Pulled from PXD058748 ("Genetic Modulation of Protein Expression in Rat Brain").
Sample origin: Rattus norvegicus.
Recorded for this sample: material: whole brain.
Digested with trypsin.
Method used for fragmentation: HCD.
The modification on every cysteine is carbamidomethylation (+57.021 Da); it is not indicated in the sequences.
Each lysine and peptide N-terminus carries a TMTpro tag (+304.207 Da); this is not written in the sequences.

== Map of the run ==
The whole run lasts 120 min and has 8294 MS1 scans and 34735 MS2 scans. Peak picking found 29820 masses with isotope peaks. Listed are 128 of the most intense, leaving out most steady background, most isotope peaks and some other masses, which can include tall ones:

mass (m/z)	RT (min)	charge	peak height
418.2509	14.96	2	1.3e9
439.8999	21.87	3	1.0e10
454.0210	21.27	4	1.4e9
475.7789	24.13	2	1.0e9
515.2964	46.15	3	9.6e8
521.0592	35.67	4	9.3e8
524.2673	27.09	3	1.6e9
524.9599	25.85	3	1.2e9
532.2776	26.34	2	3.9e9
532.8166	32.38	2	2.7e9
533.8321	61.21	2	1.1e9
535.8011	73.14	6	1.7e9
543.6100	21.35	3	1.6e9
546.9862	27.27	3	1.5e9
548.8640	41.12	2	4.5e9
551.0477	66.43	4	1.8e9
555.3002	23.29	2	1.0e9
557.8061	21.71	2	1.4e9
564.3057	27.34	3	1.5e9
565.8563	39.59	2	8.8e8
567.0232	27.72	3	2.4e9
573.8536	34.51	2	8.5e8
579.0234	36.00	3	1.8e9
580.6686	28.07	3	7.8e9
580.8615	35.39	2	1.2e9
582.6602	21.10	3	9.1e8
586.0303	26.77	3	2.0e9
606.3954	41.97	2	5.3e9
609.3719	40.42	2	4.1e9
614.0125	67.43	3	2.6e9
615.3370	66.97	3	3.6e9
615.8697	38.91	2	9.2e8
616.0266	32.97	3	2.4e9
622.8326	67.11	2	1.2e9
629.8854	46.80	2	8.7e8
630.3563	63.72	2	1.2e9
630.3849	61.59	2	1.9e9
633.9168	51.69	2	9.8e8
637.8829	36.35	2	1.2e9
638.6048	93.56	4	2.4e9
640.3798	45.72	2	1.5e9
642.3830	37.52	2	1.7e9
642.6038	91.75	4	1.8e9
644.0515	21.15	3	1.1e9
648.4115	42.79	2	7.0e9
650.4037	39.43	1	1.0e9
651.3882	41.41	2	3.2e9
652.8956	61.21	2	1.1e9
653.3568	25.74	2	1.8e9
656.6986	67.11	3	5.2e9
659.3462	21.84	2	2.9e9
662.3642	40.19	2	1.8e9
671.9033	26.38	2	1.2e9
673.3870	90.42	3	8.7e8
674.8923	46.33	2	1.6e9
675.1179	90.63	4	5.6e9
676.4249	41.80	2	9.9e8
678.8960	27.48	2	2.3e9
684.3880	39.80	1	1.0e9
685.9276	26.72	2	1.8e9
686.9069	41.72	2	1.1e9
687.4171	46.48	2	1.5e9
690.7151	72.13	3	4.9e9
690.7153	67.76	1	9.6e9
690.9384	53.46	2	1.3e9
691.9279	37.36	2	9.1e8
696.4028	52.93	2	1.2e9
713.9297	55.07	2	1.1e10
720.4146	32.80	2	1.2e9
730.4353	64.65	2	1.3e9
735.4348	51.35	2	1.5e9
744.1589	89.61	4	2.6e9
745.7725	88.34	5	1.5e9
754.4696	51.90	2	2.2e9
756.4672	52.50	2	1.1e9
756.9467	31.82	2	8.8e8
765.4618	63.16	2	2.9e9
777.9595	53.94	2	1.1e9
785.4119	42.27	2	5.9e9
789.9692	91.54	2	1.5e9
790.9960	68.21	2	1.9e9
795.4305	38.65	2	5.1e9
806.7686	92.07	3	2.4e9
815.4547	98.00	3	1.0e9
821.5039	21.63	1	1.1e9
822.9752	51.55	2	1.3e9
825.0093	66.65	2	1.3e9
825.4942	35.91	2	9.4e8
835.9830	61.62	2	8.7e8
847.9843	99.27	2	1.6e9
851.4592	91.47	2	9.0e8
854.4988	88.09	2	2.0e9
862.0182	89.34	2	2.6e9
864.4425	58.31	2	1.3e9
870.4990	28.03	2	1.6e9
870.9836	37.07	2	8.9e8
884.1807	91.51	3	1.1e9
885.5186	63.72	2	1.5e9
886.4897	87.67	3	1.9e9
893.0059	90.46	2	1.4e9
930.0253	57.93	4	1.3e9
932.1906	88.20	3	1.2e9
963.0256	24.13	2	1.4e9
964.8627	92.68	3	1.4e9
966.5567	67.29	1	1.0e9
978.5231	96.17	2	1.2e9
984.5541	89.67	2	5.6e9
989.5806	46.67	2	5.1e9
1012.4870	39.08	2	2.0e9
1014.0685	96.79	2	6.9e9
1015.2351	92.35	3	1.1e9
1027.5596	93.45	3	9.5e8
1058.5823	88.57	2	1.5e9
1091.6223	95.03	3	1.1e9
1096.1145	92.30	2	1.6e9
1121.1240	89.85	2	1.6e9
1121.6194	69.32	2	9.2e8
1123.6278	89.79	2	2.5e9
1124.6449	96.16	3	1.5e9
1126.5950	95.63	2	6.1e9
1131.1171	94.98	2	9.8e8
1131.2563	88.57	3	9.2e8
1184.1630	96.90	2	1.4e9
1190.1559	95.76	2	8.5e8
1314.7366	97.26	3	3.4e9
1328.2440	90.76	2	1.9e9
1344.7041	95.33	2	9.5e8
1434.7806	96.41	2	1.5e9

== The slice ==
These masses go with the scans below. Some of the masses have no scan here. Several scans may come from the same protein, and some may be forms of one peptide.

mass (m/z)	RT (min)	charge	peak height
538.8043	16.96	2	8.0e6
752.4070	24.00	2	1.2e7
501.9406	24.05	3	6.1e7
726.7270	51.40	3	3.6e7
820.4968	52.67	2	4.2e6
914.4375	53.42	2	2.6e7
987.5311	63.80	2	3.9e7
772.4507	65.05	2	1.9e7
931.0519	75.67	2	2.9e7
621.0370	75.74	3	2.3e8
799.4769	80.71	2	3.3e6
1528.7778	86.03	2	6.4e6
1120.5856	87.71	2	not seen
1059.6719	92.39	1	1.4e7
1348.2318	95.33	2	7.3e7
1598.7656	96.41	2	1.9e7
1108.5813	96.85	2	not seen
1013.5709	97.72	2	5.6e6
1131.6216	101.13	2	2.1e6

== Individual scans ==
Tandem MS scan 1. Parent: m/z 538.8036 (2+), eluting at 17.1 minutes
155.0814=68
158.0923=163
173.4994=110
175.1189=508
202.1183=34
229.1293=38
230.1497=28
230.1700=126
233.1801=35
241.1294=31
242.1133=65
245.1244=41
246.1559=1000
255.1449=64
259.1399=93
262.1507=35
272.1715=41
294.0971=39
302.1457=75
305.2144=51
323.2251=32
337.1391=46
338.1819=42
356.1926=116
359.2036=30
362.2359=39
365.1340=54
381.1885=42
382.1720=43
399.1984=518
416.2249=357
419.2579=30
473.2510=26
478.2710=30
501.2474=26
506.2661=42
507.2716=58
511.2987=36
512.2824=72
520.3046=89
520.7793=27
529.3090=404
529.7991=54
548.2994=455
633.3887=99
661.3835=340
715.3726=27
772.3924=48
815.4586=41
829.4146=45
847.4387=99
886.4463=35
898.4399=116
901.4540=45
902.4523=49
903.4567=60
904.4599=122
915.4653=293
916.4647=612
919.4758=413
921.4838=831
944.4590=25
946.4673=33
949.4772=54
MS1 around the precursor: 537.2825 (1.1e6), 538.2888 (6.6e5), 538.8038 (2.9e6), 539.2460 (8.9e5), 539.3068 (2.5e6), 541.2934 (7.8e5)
Proposed peptide: GGELPGSR
Match confidence: 0.99
From: PHD finger protein 24 (Phf24, A0A8I6GMB9)
Annotated peaks:
- 158.0923: y1-NH3+
- 175.1189: y1+
- 242.1133: internal-PGS
- 245.1244: y2-NH3+
- 262.1507: y2+
- 302.1457: y3-NH3+
- 305.2144: cleaved tag
- 362.2359: b1+
- 399.1984: y4-NH3+
- 416.2249: y4+
- 419.2579: b2+
- 511.2987: y5-H2O+
- 512.2824: y5-NH3+
- 520.3046: a3+
- 529.3090: y5+
- 529.7991: parent-H2O++
- 548.2994: b3+
- 633.3887: a4+
- 661.3835: b4+
- 715.3726: y7+
- 815.4586: b6+

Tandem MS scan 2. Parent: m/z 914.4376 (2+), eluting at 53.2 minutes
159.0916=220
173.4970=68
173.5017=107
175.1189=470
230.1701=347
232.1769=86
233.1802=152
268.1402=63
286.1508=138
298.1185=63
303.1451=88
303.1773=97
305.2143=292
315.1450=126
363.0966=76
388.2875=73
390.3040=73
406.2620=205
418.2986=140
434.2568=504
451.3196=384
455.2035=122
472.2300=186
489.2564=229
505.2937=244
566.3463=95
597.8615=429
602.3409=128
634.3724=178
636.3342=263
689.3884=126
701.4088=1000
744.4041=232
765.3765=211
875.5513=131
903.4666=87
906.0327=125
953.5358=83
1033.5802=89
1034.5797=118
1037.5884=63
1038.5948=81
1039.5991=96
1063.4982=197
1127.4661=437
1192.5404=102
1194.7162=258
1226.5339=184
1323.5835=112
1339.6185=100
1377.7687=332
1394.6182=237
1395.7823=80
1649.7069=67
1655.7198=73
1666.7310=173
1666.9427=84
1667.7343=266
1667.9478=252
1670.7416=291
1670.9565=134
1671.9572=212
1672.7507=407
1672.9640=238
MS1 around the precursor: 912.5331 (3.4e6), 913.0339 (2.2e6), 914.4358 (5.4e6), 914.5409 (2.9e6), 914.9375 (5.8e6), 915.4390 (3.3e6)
Proposed peptide: EAMECSDVIWQR
Match confidence: 0.99
From: LanC-like protein 2 (Lancl2, F7EU69)
Annotated peaks:
- 159.0916: immonium W
- 175.1189: y1+
- 286.1508: y2-NH3+
- 303.1773: y2+
- 305.2143: cleaved tag
- 315.1450: internal-WQ
- 363.0966: internal-CSD
- 406.2620: a1+
- 434.2568: b1+
- 472.2300: y3-NH3+
- 489.2564: y3+
- 505.2937: b2+
- 602.3409: y4+
- 636.3342: b3+
- 701.4088: y5+
- 765.3765: b4+
- 903.4666: y7+
- 1063.4982: y8+
- 1127.4661: b7+
- 1192.5404: y9+
- 1226.5339: b8+
- 1323.5835: y10+
- 1339.6185: b9+
- 1394.6182: y11+

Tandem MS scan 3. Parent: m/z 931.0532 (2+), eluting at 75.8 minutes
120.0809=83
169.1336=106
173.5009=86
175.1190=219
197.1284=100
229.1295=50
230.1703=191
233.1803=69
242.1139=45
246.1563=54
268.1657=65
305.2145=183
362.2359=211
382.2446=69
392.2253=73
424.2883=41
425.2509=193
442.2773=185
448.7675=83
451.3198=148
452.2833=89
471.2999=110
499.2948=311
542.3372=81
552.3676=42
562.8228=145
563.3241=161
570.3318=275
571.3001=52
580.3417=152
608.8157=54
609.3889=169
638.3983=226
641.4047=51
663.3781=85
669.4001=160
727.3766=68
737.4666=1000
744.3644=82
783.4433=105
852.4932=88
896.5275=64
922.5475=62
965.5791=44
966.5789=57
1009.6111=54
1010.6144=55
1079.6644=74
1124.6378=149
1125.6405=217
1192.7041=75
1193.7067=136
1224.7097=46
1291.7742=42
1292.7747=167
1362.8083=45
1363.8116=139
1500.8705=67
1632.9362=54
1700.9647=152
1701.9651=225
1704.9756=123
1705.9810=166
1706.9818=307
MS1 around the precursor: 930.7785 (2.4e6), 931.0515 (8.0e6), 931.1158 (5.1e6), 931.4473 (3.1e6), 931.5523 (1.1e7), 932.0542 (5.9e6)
Proposed peptide: GHAVNLLDVPVPVAR
Match confidence: 0.99
From: Dynamin-1-like protein (Dnm1l, O35303)
Annotated peaks:
- 169.1336: internal-VP-CO
- 175.1190: y1+
- 197.1284: internal-VP
- 229.1295: y2-NH3+
- 246.1563: y2+
- 268.1657: internal-PVA
- 305.2145: cleaved tag
- 362.2359: b1+
- 425.2509: y4-NH3+
- 442.2773: y4+
- 471.2999: a2+
- 499.2948: b2+
- 542.3372: a3+
- 562.8228: b8++
- 563.3241: b8++ 13C
- 570.3318: b3+
- 638.3983: y6+
- 641.4047: a4+
- 669.4001: b4+
- 737.4666: y7+
- 783.4433: b5+
- 852.4932: y8+
- 896.5275: b6+
- 922.5475: parent-NH3++
- 965.5791: y9+
- 1009.6111: b7+
- 1010.6144: b7+ 13C
- 1124.6378: b8+
- 1192.7041: y11+
- 1291.7742: y12+
- 1362.8083: y13+

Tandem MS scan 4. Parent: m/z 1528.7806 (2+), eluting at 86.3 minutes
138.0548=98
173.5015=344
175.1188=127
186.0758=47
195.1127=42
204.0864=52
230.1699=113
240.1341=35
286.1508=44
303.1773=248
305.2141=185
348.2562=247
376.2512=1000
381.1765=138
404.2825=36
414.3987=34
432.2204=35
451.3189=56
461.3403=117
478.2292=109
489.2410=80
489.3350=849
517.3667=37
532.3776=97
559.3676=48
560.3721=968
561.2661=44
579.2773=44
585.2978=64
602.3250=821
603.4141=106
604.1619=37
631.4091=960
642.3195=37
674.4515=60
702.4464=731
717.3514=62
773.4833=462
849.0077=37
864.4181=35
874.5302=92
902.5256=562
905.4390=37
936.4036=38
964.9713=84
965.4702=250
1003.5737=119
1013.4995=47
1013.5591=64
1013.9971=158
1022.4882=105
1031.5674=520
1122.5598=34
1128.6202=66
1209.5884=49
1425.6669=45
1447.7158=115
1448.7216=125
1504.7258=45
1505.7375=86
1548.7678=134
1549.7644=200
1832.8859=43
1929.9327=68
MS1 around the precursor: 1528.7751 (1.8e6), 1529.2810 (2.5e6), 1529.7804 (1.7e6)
Proposed peptide: ALAAAAEEPPPADTPAASVSAFDLGEQR
Match confidence: 0.99
From: Centromere protein V (Cenpv, D4A9A3)
Annotated peaks:
- 175.1188: y1+
- 195.1127: internal-PP
- 240.1341: internal-PAA
- 286.1508: y2-NH3+
- 303.1773: y2+
- 305.2141: cleaved tag
- 348.2562: a1+
- 376.2512: b1+
- 381.1765: internal-PPAD
- 432.2204: y3+
- 461.3403: a2+
- 478.2292: internal-PPPAD
- 489.2410: y4+
- 489.3350: b2+
- 532.3776: a3+
- 560.3721: b3+
- 579.2773: internal-PPPADT
- 585.2978: y5-NH3+
- 602.3250: y5+
- 603.4141: a4+
- 631.4091: b4+
- 674.4515: a5+
- 702.4464: b5+
- 717.3514: y6+
- 773.4833: b6+
- 864.4181: y7+
- 874.5302: a7+
- 902.5256: b7+
- 964.9713: y19++
- 1003.5737: a8+
- 1013.4995: y20++
- 1013.5591: b8-H2O+
- 1022.4882: y9+
- 1031.5674: b8+
- 1128.6202: b9+
- 1447.7158: y14+
- 1448.7216: y14+ 13C
- 1548.7678: y15+
- 1549.7644: y15+ 13C

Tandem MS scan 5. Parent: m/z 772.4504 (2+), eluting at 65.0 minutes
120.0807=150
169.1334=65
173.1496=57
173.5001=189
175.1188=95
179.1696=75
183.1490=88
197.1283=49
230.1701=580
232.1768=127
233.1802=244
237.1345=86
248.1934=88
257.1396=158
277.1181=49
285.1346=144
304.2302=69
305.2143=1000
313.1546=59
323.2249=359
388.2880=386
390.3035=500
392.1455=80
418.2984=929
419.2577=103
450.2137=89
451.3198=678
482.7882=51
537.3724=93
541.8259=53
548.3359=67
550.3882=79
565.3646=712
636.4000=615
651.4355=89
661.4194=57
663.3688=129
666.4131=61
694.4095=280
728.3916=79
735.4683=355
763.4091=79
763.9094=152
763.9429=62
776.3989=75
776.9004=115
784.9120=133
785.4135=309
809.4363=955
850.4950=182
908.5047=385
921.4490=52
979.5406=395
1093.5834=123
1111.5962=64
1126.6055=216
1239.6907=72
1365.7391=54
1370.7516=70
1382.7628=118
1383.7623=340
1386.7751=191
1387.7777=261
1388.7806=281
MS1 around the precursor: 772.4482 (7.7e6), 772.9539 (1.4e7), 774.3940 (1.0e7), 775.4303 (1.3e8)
Proposed peptide: LFEDVANK
Match confidence: 0.99
From: Ubiquitin carboxyl-terminal hydrolase 47 (Usp47, A0A8I6A571)
Annotated peaks:
- 120.0807: immonium F
- 277.1181: internal-FE
- 305.2143: cleaved tag
- 390.3035: a1+
- 392.1455: internal-FED
- 418.2984: b1+
- 451.3198: y1+
- 537.3724: a2+
- 548.3359: y2-NH3+
- 565.3646: b2+
- 636.4000: y3+
- 666.4131: a3+
- 694.4095: b3+
- 735.4683: y4+
- 763.9429: parent-NH3++
- 809.4363: b4+
- 850.4950: y5+
- 908.5047: b5+
- 979.5406: b6+
- 1093.5834: b7+
- 1126.6055: y7+

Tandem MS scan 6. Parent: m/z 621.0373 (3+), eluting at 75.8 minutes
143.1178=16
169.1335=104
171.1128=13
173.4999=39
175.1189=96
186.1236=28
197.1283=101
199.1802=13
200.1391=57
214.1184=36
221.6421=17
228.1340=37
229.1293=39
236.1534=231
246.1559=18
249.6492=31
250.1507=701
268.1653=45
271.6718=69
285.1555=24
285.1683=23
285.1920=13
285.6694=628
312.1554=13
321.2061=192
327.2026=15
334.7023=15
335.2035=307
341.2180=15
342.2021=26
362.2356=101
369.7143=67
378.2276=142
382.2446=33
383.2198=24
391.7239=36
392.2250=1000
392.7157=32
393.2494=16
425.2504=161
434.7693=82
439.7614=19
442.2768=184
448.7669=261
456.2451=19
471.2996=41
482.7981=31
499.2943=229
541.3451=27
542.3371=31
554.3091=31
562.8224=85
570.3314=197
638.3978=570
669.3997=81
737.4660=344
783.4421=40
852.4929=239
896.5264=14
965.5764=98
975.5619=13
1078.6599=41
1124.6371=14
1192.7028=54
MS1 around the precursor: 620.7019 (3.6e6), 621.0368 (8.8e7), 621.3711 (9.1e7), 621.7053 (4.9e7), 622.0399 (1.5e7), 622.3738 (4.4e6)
The same neutral mass as scan 3, in a different charge state and at about the same time. Shared peaks include scan 3's y1+, y2+, y4+, y6+, y7+, y8+, y9+ and y11+.
Proposed peptide: GHAVNLLDVPVPVAR
Match confidence: 0.99
From: Dynamin-1-like protein (Dnm1l, O35303)
Annotated peaks:
- 143.1178: internal-AV-CO
- 169.1335: internal-VP-CO
- 171.1128: internal-AV
- 175.1189: y1+
- 186.1236: internal-VN-CO
- 197.1283: internal-VP
- 200.1391: internal-NL-CO
- 214.1184: internal-VN
- 221.6421: y4++
- 228.1340: internal-NL
- 229.1293: y2-NH3+
- 246.1559: y2+
- 250.1507: b2++
- 268.1653: internal-PVA
- 285.1555: internal-AVN
- 285.6694: b3++
- 312.1554: internal-DVP
- 327.2026: internal-VNL
- 335.2035: b4++
- 341.2180: internal-NLL
- 342.2021: internal-LLD
- 362.2356: b1+
- 383.2198: b5-H2O++
- 392.2250: b5++
- 393.2494: internal-VPVP
- 425.2504: y4-NH3+
- 439.7614: b6-H2O++
- 442.2768: y4+
- 448.7669: b6++
- 456.2451: internal-NLLD
- 471.2996: a2+
- 499.2943: b2+
- 541.3451: y5+
- 542.3371: a3+
- 554.3091: b8-NH3++
- 562.8224: b8++
- 570.3314: b3+
- 638.3978: y6+
- 669.3997: b4+
- 737.4660: y7+
- 783.4421: b5+
- 852.4929: y8+
- 896.5264: b6+
- 965.5764: y9+
- 1078.6599: y10+
- 1124.6371: b8+
- 1192.7028: y11+

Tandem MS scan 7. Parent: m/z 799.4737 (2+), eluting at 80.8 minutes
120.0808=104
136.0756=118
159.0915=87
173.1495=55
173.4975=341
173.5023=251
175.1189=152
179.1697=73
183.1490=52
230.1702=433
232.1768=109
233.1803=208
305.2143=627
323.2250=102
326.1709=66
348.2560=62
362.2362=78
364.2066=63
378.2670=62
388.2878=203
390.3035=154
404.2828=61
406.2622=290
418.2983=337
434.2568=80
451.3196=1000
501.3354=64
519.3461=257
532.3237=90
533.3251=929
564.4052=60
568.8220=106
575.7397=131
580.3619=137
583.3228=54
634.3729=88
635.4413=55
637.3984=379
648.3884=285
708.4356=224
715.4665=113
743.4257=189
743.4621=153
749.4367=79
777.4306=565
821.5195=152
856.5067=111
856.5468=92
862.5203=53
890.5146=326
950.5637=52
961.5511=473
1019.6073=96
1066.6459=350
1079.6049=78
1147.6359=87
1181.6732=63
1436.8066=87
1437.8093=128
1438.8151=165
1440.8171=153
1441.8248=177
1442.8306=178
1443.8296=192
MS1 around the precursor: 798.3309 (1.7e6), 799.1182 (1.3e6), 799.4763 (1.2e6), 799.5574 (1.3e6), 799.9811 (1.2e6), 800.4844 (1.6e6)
Proposed peptide: TLEELAWK
Match confidence: 0.99
From: Family with sequence similarity 184, member A (Fam184a, A0A8I5ZS46)
Annotated peaks:
- 159.0915: immonium W
- 305.2143: cleaved tag
- 378.2670: a1+
- 406.2622: b1+
- 451.3196: y1+
- 501.3354: b2-H2O+
- 519.3461: b2+
- 637.3984: y2+
- 648.3884: b3+
- 708.4356: y3+
- 749.4367: a4+
- 777.4306: b4+
- 821.5195: y4+
- 862.5203: a5+
- 890.5146: b5+
- 950.5637: y5+
- 961.5511: b6+
- 1079.6049: y6+
- 1147.6359: b7+

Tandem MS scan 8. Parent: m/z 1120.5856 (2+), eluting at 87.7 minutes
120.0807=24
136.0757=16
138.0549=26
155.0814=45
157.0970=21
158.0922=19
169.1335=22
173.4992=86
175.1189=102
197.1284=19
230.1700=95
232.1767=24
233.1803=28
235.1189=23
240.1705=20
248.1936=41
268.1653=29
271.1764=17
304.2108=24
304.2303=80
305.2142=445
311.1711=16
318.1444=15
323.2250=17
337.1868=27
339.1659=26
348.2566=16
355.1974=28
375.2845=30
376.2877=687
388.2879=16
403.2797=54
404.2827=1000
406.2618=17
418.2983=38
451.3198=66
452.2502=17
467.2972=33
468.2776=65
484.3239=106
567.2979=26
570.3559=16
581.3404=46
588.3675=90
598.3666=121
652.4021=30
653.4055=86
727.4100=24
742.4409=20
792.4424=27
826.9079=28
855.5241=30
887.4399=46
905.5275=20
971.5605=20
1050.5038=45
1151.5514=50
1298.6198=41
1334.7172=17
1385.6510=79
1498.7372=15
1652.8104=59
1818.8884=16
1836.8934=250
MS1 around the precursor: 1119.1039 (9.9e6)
Proposed peptide: VPSPGISFTYCENPVLR
Match confidence: 0.99
From: Plexin-B2 (Plxnb2, A6K7K6)
Annotated peaks:
- 120.0807: immonium F
- 136.0757: immonium Y
- 155.0814: internal-PG
- 158.0922: y1-NH3+
- 169.1335: internal-PV-CO
- 175.1189: y1+
- 197.1284: internal-PV
- 268.1653: internal-PGI
- 271.1764: y2-NH3+
- 305.2142: cleaved tag
- 311.1711: internal-NPV
- 339.1659: internal-PSPG
- 355.1974: internal-SPGI
- 376.2877: a1+
- 404.2827: b1+
- 452.2502: internal-PSPGI
- 467.2972: y4-NH3+
- 484.3239: y4+
- 570.3559: b3-H2O+
- 581.3404: y5-NH3+
- 588.3675: b3+
- 598.3666: y5+
- 727.4100: y6+
- 742.4409: b5+
- 826.9079: y14++
- 855.5241: b6+
- 887.4399: y7+
- 1050.5038: y8+
- 1151.5514: y9+
- 1298.6198: y10+
- 1385.6510: y11+
- 1498.7372: y12+
- 1652.8104: y14+
- 1818.8884: y16-H2O+
- 1836.8934: y16+

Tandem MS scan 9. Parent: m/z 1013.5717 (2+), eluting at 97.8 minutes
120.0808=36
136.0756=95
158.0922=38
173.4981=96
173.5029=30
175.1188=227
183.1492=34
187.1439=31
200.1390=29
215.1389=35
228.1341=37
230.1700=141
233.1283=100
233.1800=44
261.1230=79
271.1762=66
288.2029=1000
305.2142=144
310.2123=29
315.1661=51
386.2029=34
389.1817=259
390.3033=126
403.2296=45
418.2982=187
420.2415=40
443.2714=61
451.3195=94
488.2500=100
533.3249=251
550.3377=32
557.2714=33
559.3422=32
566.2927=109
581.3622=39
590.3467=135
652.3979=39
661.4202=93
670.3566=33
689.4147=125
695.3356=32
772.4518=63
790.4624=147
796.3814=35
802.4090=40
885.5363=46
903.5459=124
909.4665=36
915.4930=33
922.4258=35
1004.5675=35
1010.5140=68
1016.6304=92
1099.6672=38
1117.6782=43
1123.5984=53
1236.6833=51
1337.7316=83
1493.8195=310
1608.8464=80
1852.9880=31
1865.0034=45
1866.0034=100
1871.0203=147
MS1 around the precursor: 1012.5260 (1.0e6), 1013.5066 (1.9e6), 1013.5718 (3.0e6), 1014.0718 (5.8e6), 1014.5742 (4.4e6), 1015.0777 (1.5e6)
Proposed peptide: LDGVTLLTLTEYDLR
Match confidence: 0.99
From: Sphingomyelin synthase-related protein 1 (Samd8, Q641X0)
Annotated peaks:
- 136.0756: immonium Y
- 158.0922: y1-NH3+
- 175.1188: y1+
- 187.1439: internal-TL-CO
- 215.1389: internal-TL
- 271.1762: y2-NH3+
- 288.2029: y2+
- 305.2142: cleaved tag
- 386.2029: y3-NH3+
- 390.3033: a1+
- 403.2296: y3+
- 418.2982: b1+
- 533.3249: b2+
- 566.2927: y4+
- 590.3467: b3+
- 661.4202: a4+
- 689.4147: b4+
- 695.3356: y5+
- 772.4518: b5-H2O+
- 790.4624: b5+
- 796.3814: y6+
- 885.5363: b6-H2O+
- 903.5459: b6+
- 909.4665: y7+
- 1004.5675: parent-H2O++
- 1010.5140: y8+
- 1016.6304: b7+
- 1099.6672: b8-H2O+
- 1117.6782: b8+
- 1123.5984: y9+
- 1236.6833: y10+
- 1337.7316: y11+
- 1493.8195: y13+
- 1608.8464: y14+

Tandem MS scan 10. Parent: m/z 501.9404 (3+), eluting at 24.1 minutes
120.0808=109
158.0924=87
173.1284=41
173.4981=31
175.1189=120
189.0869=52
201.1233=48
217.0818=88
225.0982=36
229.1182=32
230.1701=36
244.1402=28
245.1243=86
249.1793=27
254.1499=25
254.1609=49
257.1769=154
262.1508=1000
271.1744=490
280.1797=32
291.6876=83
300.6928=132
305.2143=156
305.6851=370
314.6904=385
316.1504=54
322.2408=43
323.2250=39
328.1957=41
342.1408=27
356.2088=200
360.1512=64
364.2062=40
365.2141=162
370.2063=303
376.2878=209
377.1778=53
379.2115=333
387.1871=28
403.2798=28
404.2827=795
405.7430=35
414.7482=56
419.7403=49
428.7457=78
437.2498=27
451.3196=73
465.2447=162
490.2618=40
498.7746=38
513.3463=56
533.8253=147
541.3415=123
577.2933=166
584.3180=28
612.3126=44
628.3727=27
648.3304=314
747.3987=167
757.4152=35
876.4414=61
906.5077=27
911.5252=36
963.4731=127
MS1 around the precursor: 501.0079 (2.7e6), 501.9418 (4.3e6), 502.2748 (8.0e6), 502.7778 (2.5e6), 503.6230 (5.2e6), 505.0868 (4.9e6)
Proposed peptide: VHSEVASLDSR
Match confidence: 0.99
From: Acyl-CoA thioesterase 9 (Acot9, F7ETS0)
Annotated peaks:
- 158.0924: y1-NH3+
- 173.1284: internal-SL-CO
- 175.1189: y1+
- 189.0869: internal-SE-CO
- 201.1233: internal-SL
- 217.0818: internal-SE
- 225.0982: internal-HS
- 229.1182: internal-EV
- 244.1402: y2-H2O+
- 245.1243: y2-NH3+
- 262.1508: y2+
- 271.1744: b2++
- 305.2143: cleaved tag
- 305.6851: b3-H2O++
- 314.6904: b3++
- 316.1504: internal-SEV
- 360.1512: y3-NH3+
- 370.2063: b4-H2O++
- 376.2878: a1+
- 377.1778: y3+
- 379.2115: b4++
- 387.1871: internal-SEVA
- 404.2827: b1+
- 419.7403: b5-H2O++
- 428.7457: b5++
- 490.2618: y4+
- 498.7746: b7-H2O++
- 513.3463: a2+
- 541.3415: b2+
- 577.2933: y5+
- 628.3727: b3+
- 648.3304: y6+
- 747.3987: y7+
- 757.4152: b4+
- 876.4414: y8+
- 963.4731: y9+

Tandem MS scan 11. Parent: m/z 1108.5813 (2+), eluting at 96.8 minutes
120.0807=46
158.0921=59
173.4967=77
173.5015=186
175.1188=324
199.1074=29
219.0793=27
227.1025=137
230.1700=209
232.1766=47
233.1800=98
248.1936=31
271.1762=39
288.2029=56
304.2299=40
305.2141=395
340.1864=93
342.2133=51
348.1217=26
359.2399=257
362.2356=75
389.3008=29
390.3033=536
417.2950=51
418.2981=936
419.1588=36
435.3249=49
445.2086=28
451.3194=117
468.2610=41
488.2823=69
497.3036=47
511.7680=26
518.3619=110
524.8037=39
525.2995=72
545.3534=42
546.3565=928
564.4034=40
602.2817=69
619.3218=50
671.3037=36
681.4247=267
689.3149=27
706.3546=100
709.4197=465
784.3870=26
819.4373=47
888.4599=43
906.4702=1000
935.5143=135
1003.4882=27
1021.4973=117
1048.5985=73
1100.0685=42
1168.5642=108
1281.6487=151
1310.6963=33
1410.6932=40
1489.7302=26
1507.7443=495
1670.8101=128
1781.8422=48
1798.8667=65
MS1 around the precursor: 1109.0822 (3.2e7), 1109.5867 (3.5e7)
Proposed peptide: LQYPELFDSLSMEALR
Match confidence: 0.99
From: Retinaldehyde-binding protein 1 (Rlbp1, A6JC48)
Annotated peaks:
- 120.0807: immonium F
- 158.0921: y1-NH3+
- 175.1188: y1+
- 199.1074: internal-PE-CO
- 219.0793: internal-SM
- 227.1025: internal-PE
- 271.1762: y2-NH3+
- 288.2029: y2+
- 305.2141: cleaved tag
- 340.1864: internal-PEL
- 342.2133: y3-NH3+
- 348.1217: internal-SME
- 359.2399: y3+
- 390.3033: a1+
- 418.2981: b1+
- 419.1588: internal-SMEA
- 445.2086: internal-MEAL
- 488.2823: y4+
- 518.3619: a2+
- 546.3565: b2+
- 602.2817: internal-PELFD
- 619.3218: y5+
- 681.4247: a3+
- 689.3149: internal-PELFDS
- 706.3546: y6+
- 709.4197: b3+
- 819.4373: y7+
- 888.4599: y8-H2O+
- 906.4702: y8+
- 935.5143: b5+
- 1003.4882: y9-H2O+
- 1021.4973: y9+
- 1048.5985: b6+
- 1100.0685: parent-NH3++
- 1168.5642: y10+
- 1281.6487: y11+
- 1310.6963: b8+
- 1410.6932: y12+
- 1489.7302: y13-H2O+
- 1507.7443: y13+
- 1670.8101: y14+
- 1781.8422: y15-NH3+
- 1798.8667: y15+

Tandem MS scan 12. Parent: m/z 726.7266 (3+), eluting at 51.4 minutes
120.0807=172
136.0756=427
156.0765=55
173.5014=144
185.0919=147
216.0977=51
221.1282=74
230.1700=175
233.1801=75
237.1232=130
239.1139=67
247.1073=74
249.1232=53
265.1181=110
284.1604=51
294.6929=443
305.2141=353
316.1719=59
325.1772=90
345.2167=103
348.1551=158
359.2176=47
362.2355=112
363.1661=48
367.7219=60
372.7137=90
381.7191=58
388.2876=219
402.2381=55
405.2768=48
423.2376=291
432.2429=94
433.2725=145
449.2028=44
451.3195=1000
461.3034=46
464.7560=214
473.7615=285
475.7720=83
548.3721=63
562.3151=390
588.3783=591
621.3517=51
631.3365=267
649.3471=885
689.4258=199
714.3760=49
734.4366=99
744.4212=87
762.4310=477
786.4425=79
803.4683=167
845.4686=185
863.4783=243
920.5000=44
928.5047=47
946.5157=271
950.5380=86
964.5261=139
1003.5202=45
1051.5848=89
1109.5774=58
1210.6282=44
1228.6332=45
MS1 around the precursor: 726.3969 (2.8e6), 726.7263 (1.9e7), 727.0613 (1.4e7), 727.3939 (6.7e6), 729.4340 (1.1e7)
Proposed peptide: GAESITTYTFNTHK
Match confidence: 0.99
From: Centromere protein V (Cenpv, D4A9A3)
Annotated peaks:
- 120.0807: immonium F
- 136.0756: immonium Y
- 216.0977: internal-NT
- 221.1282: internal-TF-CO
- 237.1232: internal-TY-CO
- 239.1139: internal-TH
- 247.1073: internal-TY-H2O
- 249.1232: internal-TF
- 265.1181: internal-TY
- 294.6929: y2++
- 305.2141: cleaved tag
- 345.2167: y3++
- 362.2355: b1+
- 363.1661: internal-TFN
- 402.2381: y4++
- 405.2768: a2+
- 433.2725: b2+
- 451.3195: y1+
- 475.7720: y5++
- 562.3151: b3+
- 588.3783: y2+
- 621.3517: a4+
- 631.3365: b4-H2O+
- 649.3471: b4+
- 689.4258: y3+
- 734.4366: a5+
- 744.4212: b5-H2O+
- 762.4310: b5+
- 786.4425: y4-NH3+
- 803.4683: y4+
- 845.4686: b6-H2O+
- 863.4783: b6+
- 946.5157: b7-H2O+
- 950.5380: y5+
- 964.5261: b7+
- 1051.5848: y6+
- 1109.5774: b8-H2O+
- 1210.6282: b9-H2O+
- 1228.6332: b9+

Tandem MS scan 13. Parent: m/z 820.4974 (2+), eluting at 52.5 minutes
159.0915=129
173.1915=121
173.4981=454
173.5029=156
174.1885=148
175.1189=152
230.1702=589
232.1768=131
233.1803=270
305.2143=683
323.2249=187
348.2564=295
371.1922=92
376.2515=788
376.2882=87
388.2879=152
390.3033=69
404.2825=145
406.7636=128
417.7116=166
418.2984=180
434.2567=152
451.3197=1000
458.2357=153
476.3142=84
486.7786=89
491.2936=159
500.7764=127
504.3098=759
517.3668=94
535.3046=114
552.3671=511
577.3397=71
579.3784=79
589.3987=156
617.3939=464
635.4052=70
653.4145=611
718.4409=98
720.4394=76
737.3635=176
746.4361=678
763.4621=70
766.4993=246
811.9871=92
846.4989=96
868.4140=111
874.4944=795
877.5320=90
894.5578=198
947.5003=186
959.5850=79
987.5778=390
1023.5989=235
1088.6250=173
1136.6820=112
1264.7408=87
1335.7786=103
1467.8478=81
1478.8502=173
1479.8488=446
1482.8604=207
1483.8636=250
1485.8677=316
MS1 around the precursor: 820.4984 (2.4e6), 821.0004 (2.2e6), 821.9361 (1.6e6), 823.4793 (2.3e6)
Proposed peptide: AQLEQLTTK
Match confidence: 0.99
From: Retinaldehyde-binding protein 1 (Rlbp1, A6JC48)
Annotated peaks:
- 305.2143: cleaved tag
- 348.2564: a1+
- 371.1922: internal-QLE
- 376.2515: b1+
- 451.3197: y1+
- 476.3142: a2+
- 504.3098: b2+
- 552.3671: y2+
- 589.3987: a3+
- 617.3939: b3+
- 635.4052: y3-H2O+
- 653.4145: y3+
- 718.4409: a4+
- 746.4361: b4+
- 766.4993: y4+
- 811.9871: parent-NH3++
- 846.4989: a5+
- 874.4944: b5+
- 877.5320: y5-NH3+
- 894.5578: y5+
- 959.5850: a6+
- 987.5778: b6+
- 1023.5989: y6+
- 1088.6250: b7+
- 1136.6820: y7+
- 1264.7408: y8+

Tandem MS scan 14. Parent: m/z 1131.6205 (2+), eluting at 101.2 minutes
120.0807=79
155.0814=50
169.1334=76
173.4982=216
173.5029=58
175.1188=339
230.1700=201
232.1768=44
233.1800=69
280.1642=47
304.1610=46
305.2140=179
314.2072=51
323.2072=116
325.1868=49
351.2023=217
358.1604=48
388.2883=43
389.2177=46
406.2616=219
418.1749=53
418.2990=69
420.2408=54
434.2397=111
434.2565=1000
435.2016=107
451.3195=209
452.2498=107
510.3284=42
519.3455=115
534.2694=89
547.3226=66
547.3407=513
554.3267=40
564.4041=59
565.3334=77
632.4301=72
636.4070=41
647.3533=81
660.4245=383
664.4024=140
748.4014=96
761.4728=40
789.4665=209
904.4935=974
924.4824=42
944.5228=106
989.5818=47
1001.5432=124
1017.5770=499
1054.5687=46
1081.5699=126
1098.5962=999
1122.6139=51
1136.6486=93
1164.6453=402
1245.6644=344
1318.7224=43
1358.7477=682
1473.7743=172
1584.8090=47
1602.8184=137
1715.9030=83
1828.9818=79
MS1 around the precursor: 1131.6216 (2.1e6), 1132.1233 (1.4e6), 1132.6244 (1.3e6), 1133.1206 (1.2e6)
Proposed peptide: ELLEDLFPGPVTLVMER
Match confidence: 0.99
From: Threonylcarbamoyl-AMP synthase (Yrdc, Q499R4)
Annotated peaks:
- 120.0807: immonium F
- 155.0814: internal-PG
- 175.1188: y1+
- 304.1610: y2+
- 305.2140: cleaved tag
- 314.2072: internal-VTL
- 351.2023: internal-PGPV
- 358.1604: internal-LED
- 406.2616: a1+
- 418.1749: y3-NH3+
- 434.2565: b1+
- 435.2016: y3+
- 452.2498: internal-PGPVT
- 510.3284: internal-PVTLV
- 519.3455: a2+
- 534.2694: y4+
- 547.3407: b2+
- 565.3334: internal-PGPVTL
- 632.4301: a3+
- 647.3533: y5+
- 660.4245: b3+
- 748.4014: y6+
- 761.4728: a4+
- 789.4665: b4+
- 904.4935: b5+
- 944.5228: y8+
- 989.5818: a6+
- 1001.5432: y9+
- 1017.5770: b6+
- 1081.5699: y10-NH3+
- 1098.5962: y10+
- 1122.6139: parent-H2O++
- 1136.6486: a7+
- 1164.6453: b7+
- 1245.6644: y11+
- 1318.7224: b9+
- 1358.7477: y12+
- 1473.7743: y13+
- 1584.8090: y14-H2O+
- 1602.8184: y14+
- 1715.9030: y15+
- 1828.9818: y16+

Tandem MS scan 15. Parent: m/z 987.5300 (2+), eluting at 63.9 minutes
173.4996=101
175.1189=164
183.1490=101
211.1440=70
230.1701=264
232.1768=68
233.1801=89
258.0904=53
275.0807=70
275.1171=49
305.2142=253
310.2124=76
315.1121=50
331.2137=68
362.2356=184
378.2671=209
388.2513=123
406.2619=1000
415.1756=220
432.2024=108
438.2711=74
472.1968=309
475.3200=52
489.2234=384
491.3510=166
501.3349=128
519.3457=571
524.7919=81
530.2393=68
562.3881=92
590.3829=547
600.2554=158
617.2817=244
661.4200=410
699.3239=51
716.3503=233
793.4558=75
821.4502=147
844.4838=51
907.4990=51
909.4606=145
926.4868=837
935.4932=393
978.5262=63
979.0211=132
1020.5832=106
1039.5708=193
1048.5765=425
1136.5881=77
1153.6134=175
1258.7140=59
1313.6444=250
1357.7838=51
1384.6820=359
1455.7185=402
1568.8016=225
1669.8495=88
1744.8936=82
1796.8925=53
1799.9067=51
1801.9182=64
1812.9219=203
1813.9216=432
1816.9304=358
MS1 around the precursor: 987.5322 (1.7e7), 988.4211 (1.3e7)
Proposed peptide: TIAACNLPIVQGPCR
Match confidence: 0.99
From: Protein AMBP (Ambp, Q64240)
Annotated peaks:
- 175.1189: y1+
- 183.1490: internal-LP-CO
- 211.1440: internal-LP
- 258.0904: internal-PC
- 275.0807: internal-CN
- 305.2142: cleaved tag
- 310.2124: internal-PIV
- 315.1121: internal-GPC
- 378.2671: a1+
- 406.2619: b1+
- 415.1756: y3-NH3+
- 432.2024: y3+
- 438.2711: internal-NLPI
- 472.1968: y4-NH3+
- 489.2234: y4+
- 491.3510: a2+
- 501.3349: b2-H2O+
- 519.3457: b2+
- 562.3881: a3+
- 590.3829: b3+
- 600.2554: y5-NH3+
- 617.2817: y5+
- 661.4200: b4+
- 699.3239: y6-NH3+
- 716.3503: y6+
- 793.4558: a5+
- 821.4502: b5+
- 907.4990: a6+
- 909.4606: y8-NH3+
- 926.4868: y8+
- 935.4932: b6+
- 978.5262: parent-H2O++
- 979.0211: parent-NH3++
- 1020.5832: a7+
- 1039.5708: y9+
- 1048.5765: b7+
- 1136.5881: y10-NH3+
- 1153.6134: y10+
- 1258.7140: b9+
- 1313.6444: y11+
- 1357.7838: b10+
- 1384.6820: y12+
- 1455.7185: y13+
- 1568.8016: y14+

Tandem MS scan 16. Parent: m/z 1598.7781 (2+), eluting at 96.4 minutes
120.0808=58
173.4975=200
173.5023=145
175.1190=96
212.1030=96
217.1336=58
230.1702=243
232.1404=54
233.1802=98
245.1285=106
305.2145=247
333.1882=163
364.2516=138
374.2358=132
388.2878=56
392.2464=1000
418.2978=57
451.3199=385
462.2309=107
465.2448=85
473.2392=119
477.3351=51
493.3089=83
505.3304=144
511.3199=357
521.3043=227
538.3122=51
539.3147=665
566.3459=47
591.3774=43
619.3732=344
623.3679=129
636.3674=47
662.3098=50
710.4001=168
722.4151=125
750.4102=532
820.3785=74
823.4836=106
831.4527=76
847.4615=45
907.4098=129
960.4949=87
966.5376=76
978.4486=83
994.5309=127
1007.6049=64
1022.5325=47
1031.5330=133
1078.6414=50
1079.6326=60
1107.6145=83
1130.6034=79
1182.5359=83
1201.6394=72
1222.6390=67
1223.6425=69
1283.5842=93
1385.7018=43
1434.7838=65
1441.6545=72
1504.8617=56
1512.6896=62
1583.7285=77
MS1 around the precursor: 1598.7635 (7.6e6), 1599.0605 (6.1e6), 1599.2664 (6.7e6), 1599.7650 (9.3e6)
Proposed peptide: SFPNPFLDYEVAASATGFASGTAEETGR
Match confidence: 0.99
From: LanC-like protein 2 (Lancl2, F7EU69)
Annotated peaks:
- 120.0808: immonium F
- 175.1190: y1+
- 212.1030: internal-PN
- 217.1336: internal-FP-CO
- 232.1404: y2+
- 245.1285: internal-FP
- 305.2145: cleaved tag
- 333.1882: y3+
- 364.2516: a1+
- 392.2464: b1+
- 462.2309: y4+
- 473.2392: internal-PFLD
- 511.3199: a2+
- 521.3043: b2-H2O+
- 539.3147: b2+
- 636.3674: b3+
- 662.3098: y6+
- 722.4151: a4+
- 750.4102: b4+
- 820.3785: y8+
- 847.4615: b5+
- 907.4098: y9+
- 966.5376: a6+
- 978.4486: y10+
- 994.5309: b6+
- 1107.6145: b7+
- 1182.5359: y12+
- 1222.6390: b8+
- 1223.6425: b8+ 13C
- 1283.5842: y13+
- 1385.7018: b9+
- 1441.6545: y15+
- 1512.6896: y16+
- 1583.7285: y17+

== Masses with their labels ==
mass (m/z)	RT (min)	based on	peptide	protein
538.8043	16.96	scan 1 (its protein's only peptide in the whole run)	GGELPGSR	Phf24 (rests on one peptide)
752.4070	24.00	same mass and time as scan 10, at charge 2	VHSEVASLDSR	Acot9
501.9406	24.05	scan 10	VHSEVASLDSR	Acot9
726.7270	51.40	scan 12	GAESITTYTFNTHK	Cenpv
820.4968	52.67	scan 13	AQLEQLTTK	Rlbp1
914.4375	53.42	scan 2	EAMECSDVIWQR	Lancl2
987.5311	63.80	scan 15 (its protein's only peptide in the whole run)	TIAACNLPIVQGPCR	Ambp (rests on one peptide)
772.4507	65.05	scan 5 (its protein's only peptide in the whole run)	LFEDVANK	Usp47 (rests on one peptide)
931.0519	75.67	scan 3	GHAVNLLDVPVPVAR	Dnm1l
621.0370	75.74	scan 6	GHAVNLLDVPVPVAR	Dnm1l
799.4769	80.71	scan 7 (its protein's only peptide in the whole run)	TLEELAWK	Fam184a (rests on one peptide)
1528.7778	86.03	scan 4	ALAAAAEEPPPADTPAASVSAFDLGEQR	Cenpv
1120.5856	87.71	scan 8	VPSPGISFTYCENPVLR	Plxnb2
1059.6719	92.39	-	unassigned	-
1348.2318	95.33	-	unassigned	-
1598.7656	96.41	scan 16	SFPNPFLDYEVAASATGFASGTAEETGR	Lancl2
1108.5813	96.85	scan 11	LQYPELFDSLSMEALR	Rlbp1
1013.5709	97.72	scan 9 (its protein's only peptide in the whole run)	LDGVTLLTLTEYDLR	Samd8 (rests on one peptide)
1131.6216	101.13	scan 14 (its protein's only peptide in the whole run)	ELLEDLFPGPVTLVMER	Yrdc (rests on one peptide)

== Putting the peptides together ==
- Scans 2 and 16: 2 peptides of LanC-like protein 2 (Lancl2, F7EU69). These scans cover residues 22-49 and 366-377 of its 470 residues.
- Scans 4 and 12: 2 peptides of Centromere protein V (Cenpv, D4A9A3). These scans cover residues 63-90 and 172-185 of its 250 residues.
- Scans 11 and 13: 2 peptides of Retinaldehyde-binding protein 1 (Rlbp1, A6JC48). These scans cover residues 20-28 and 122-137 of its 317 residues.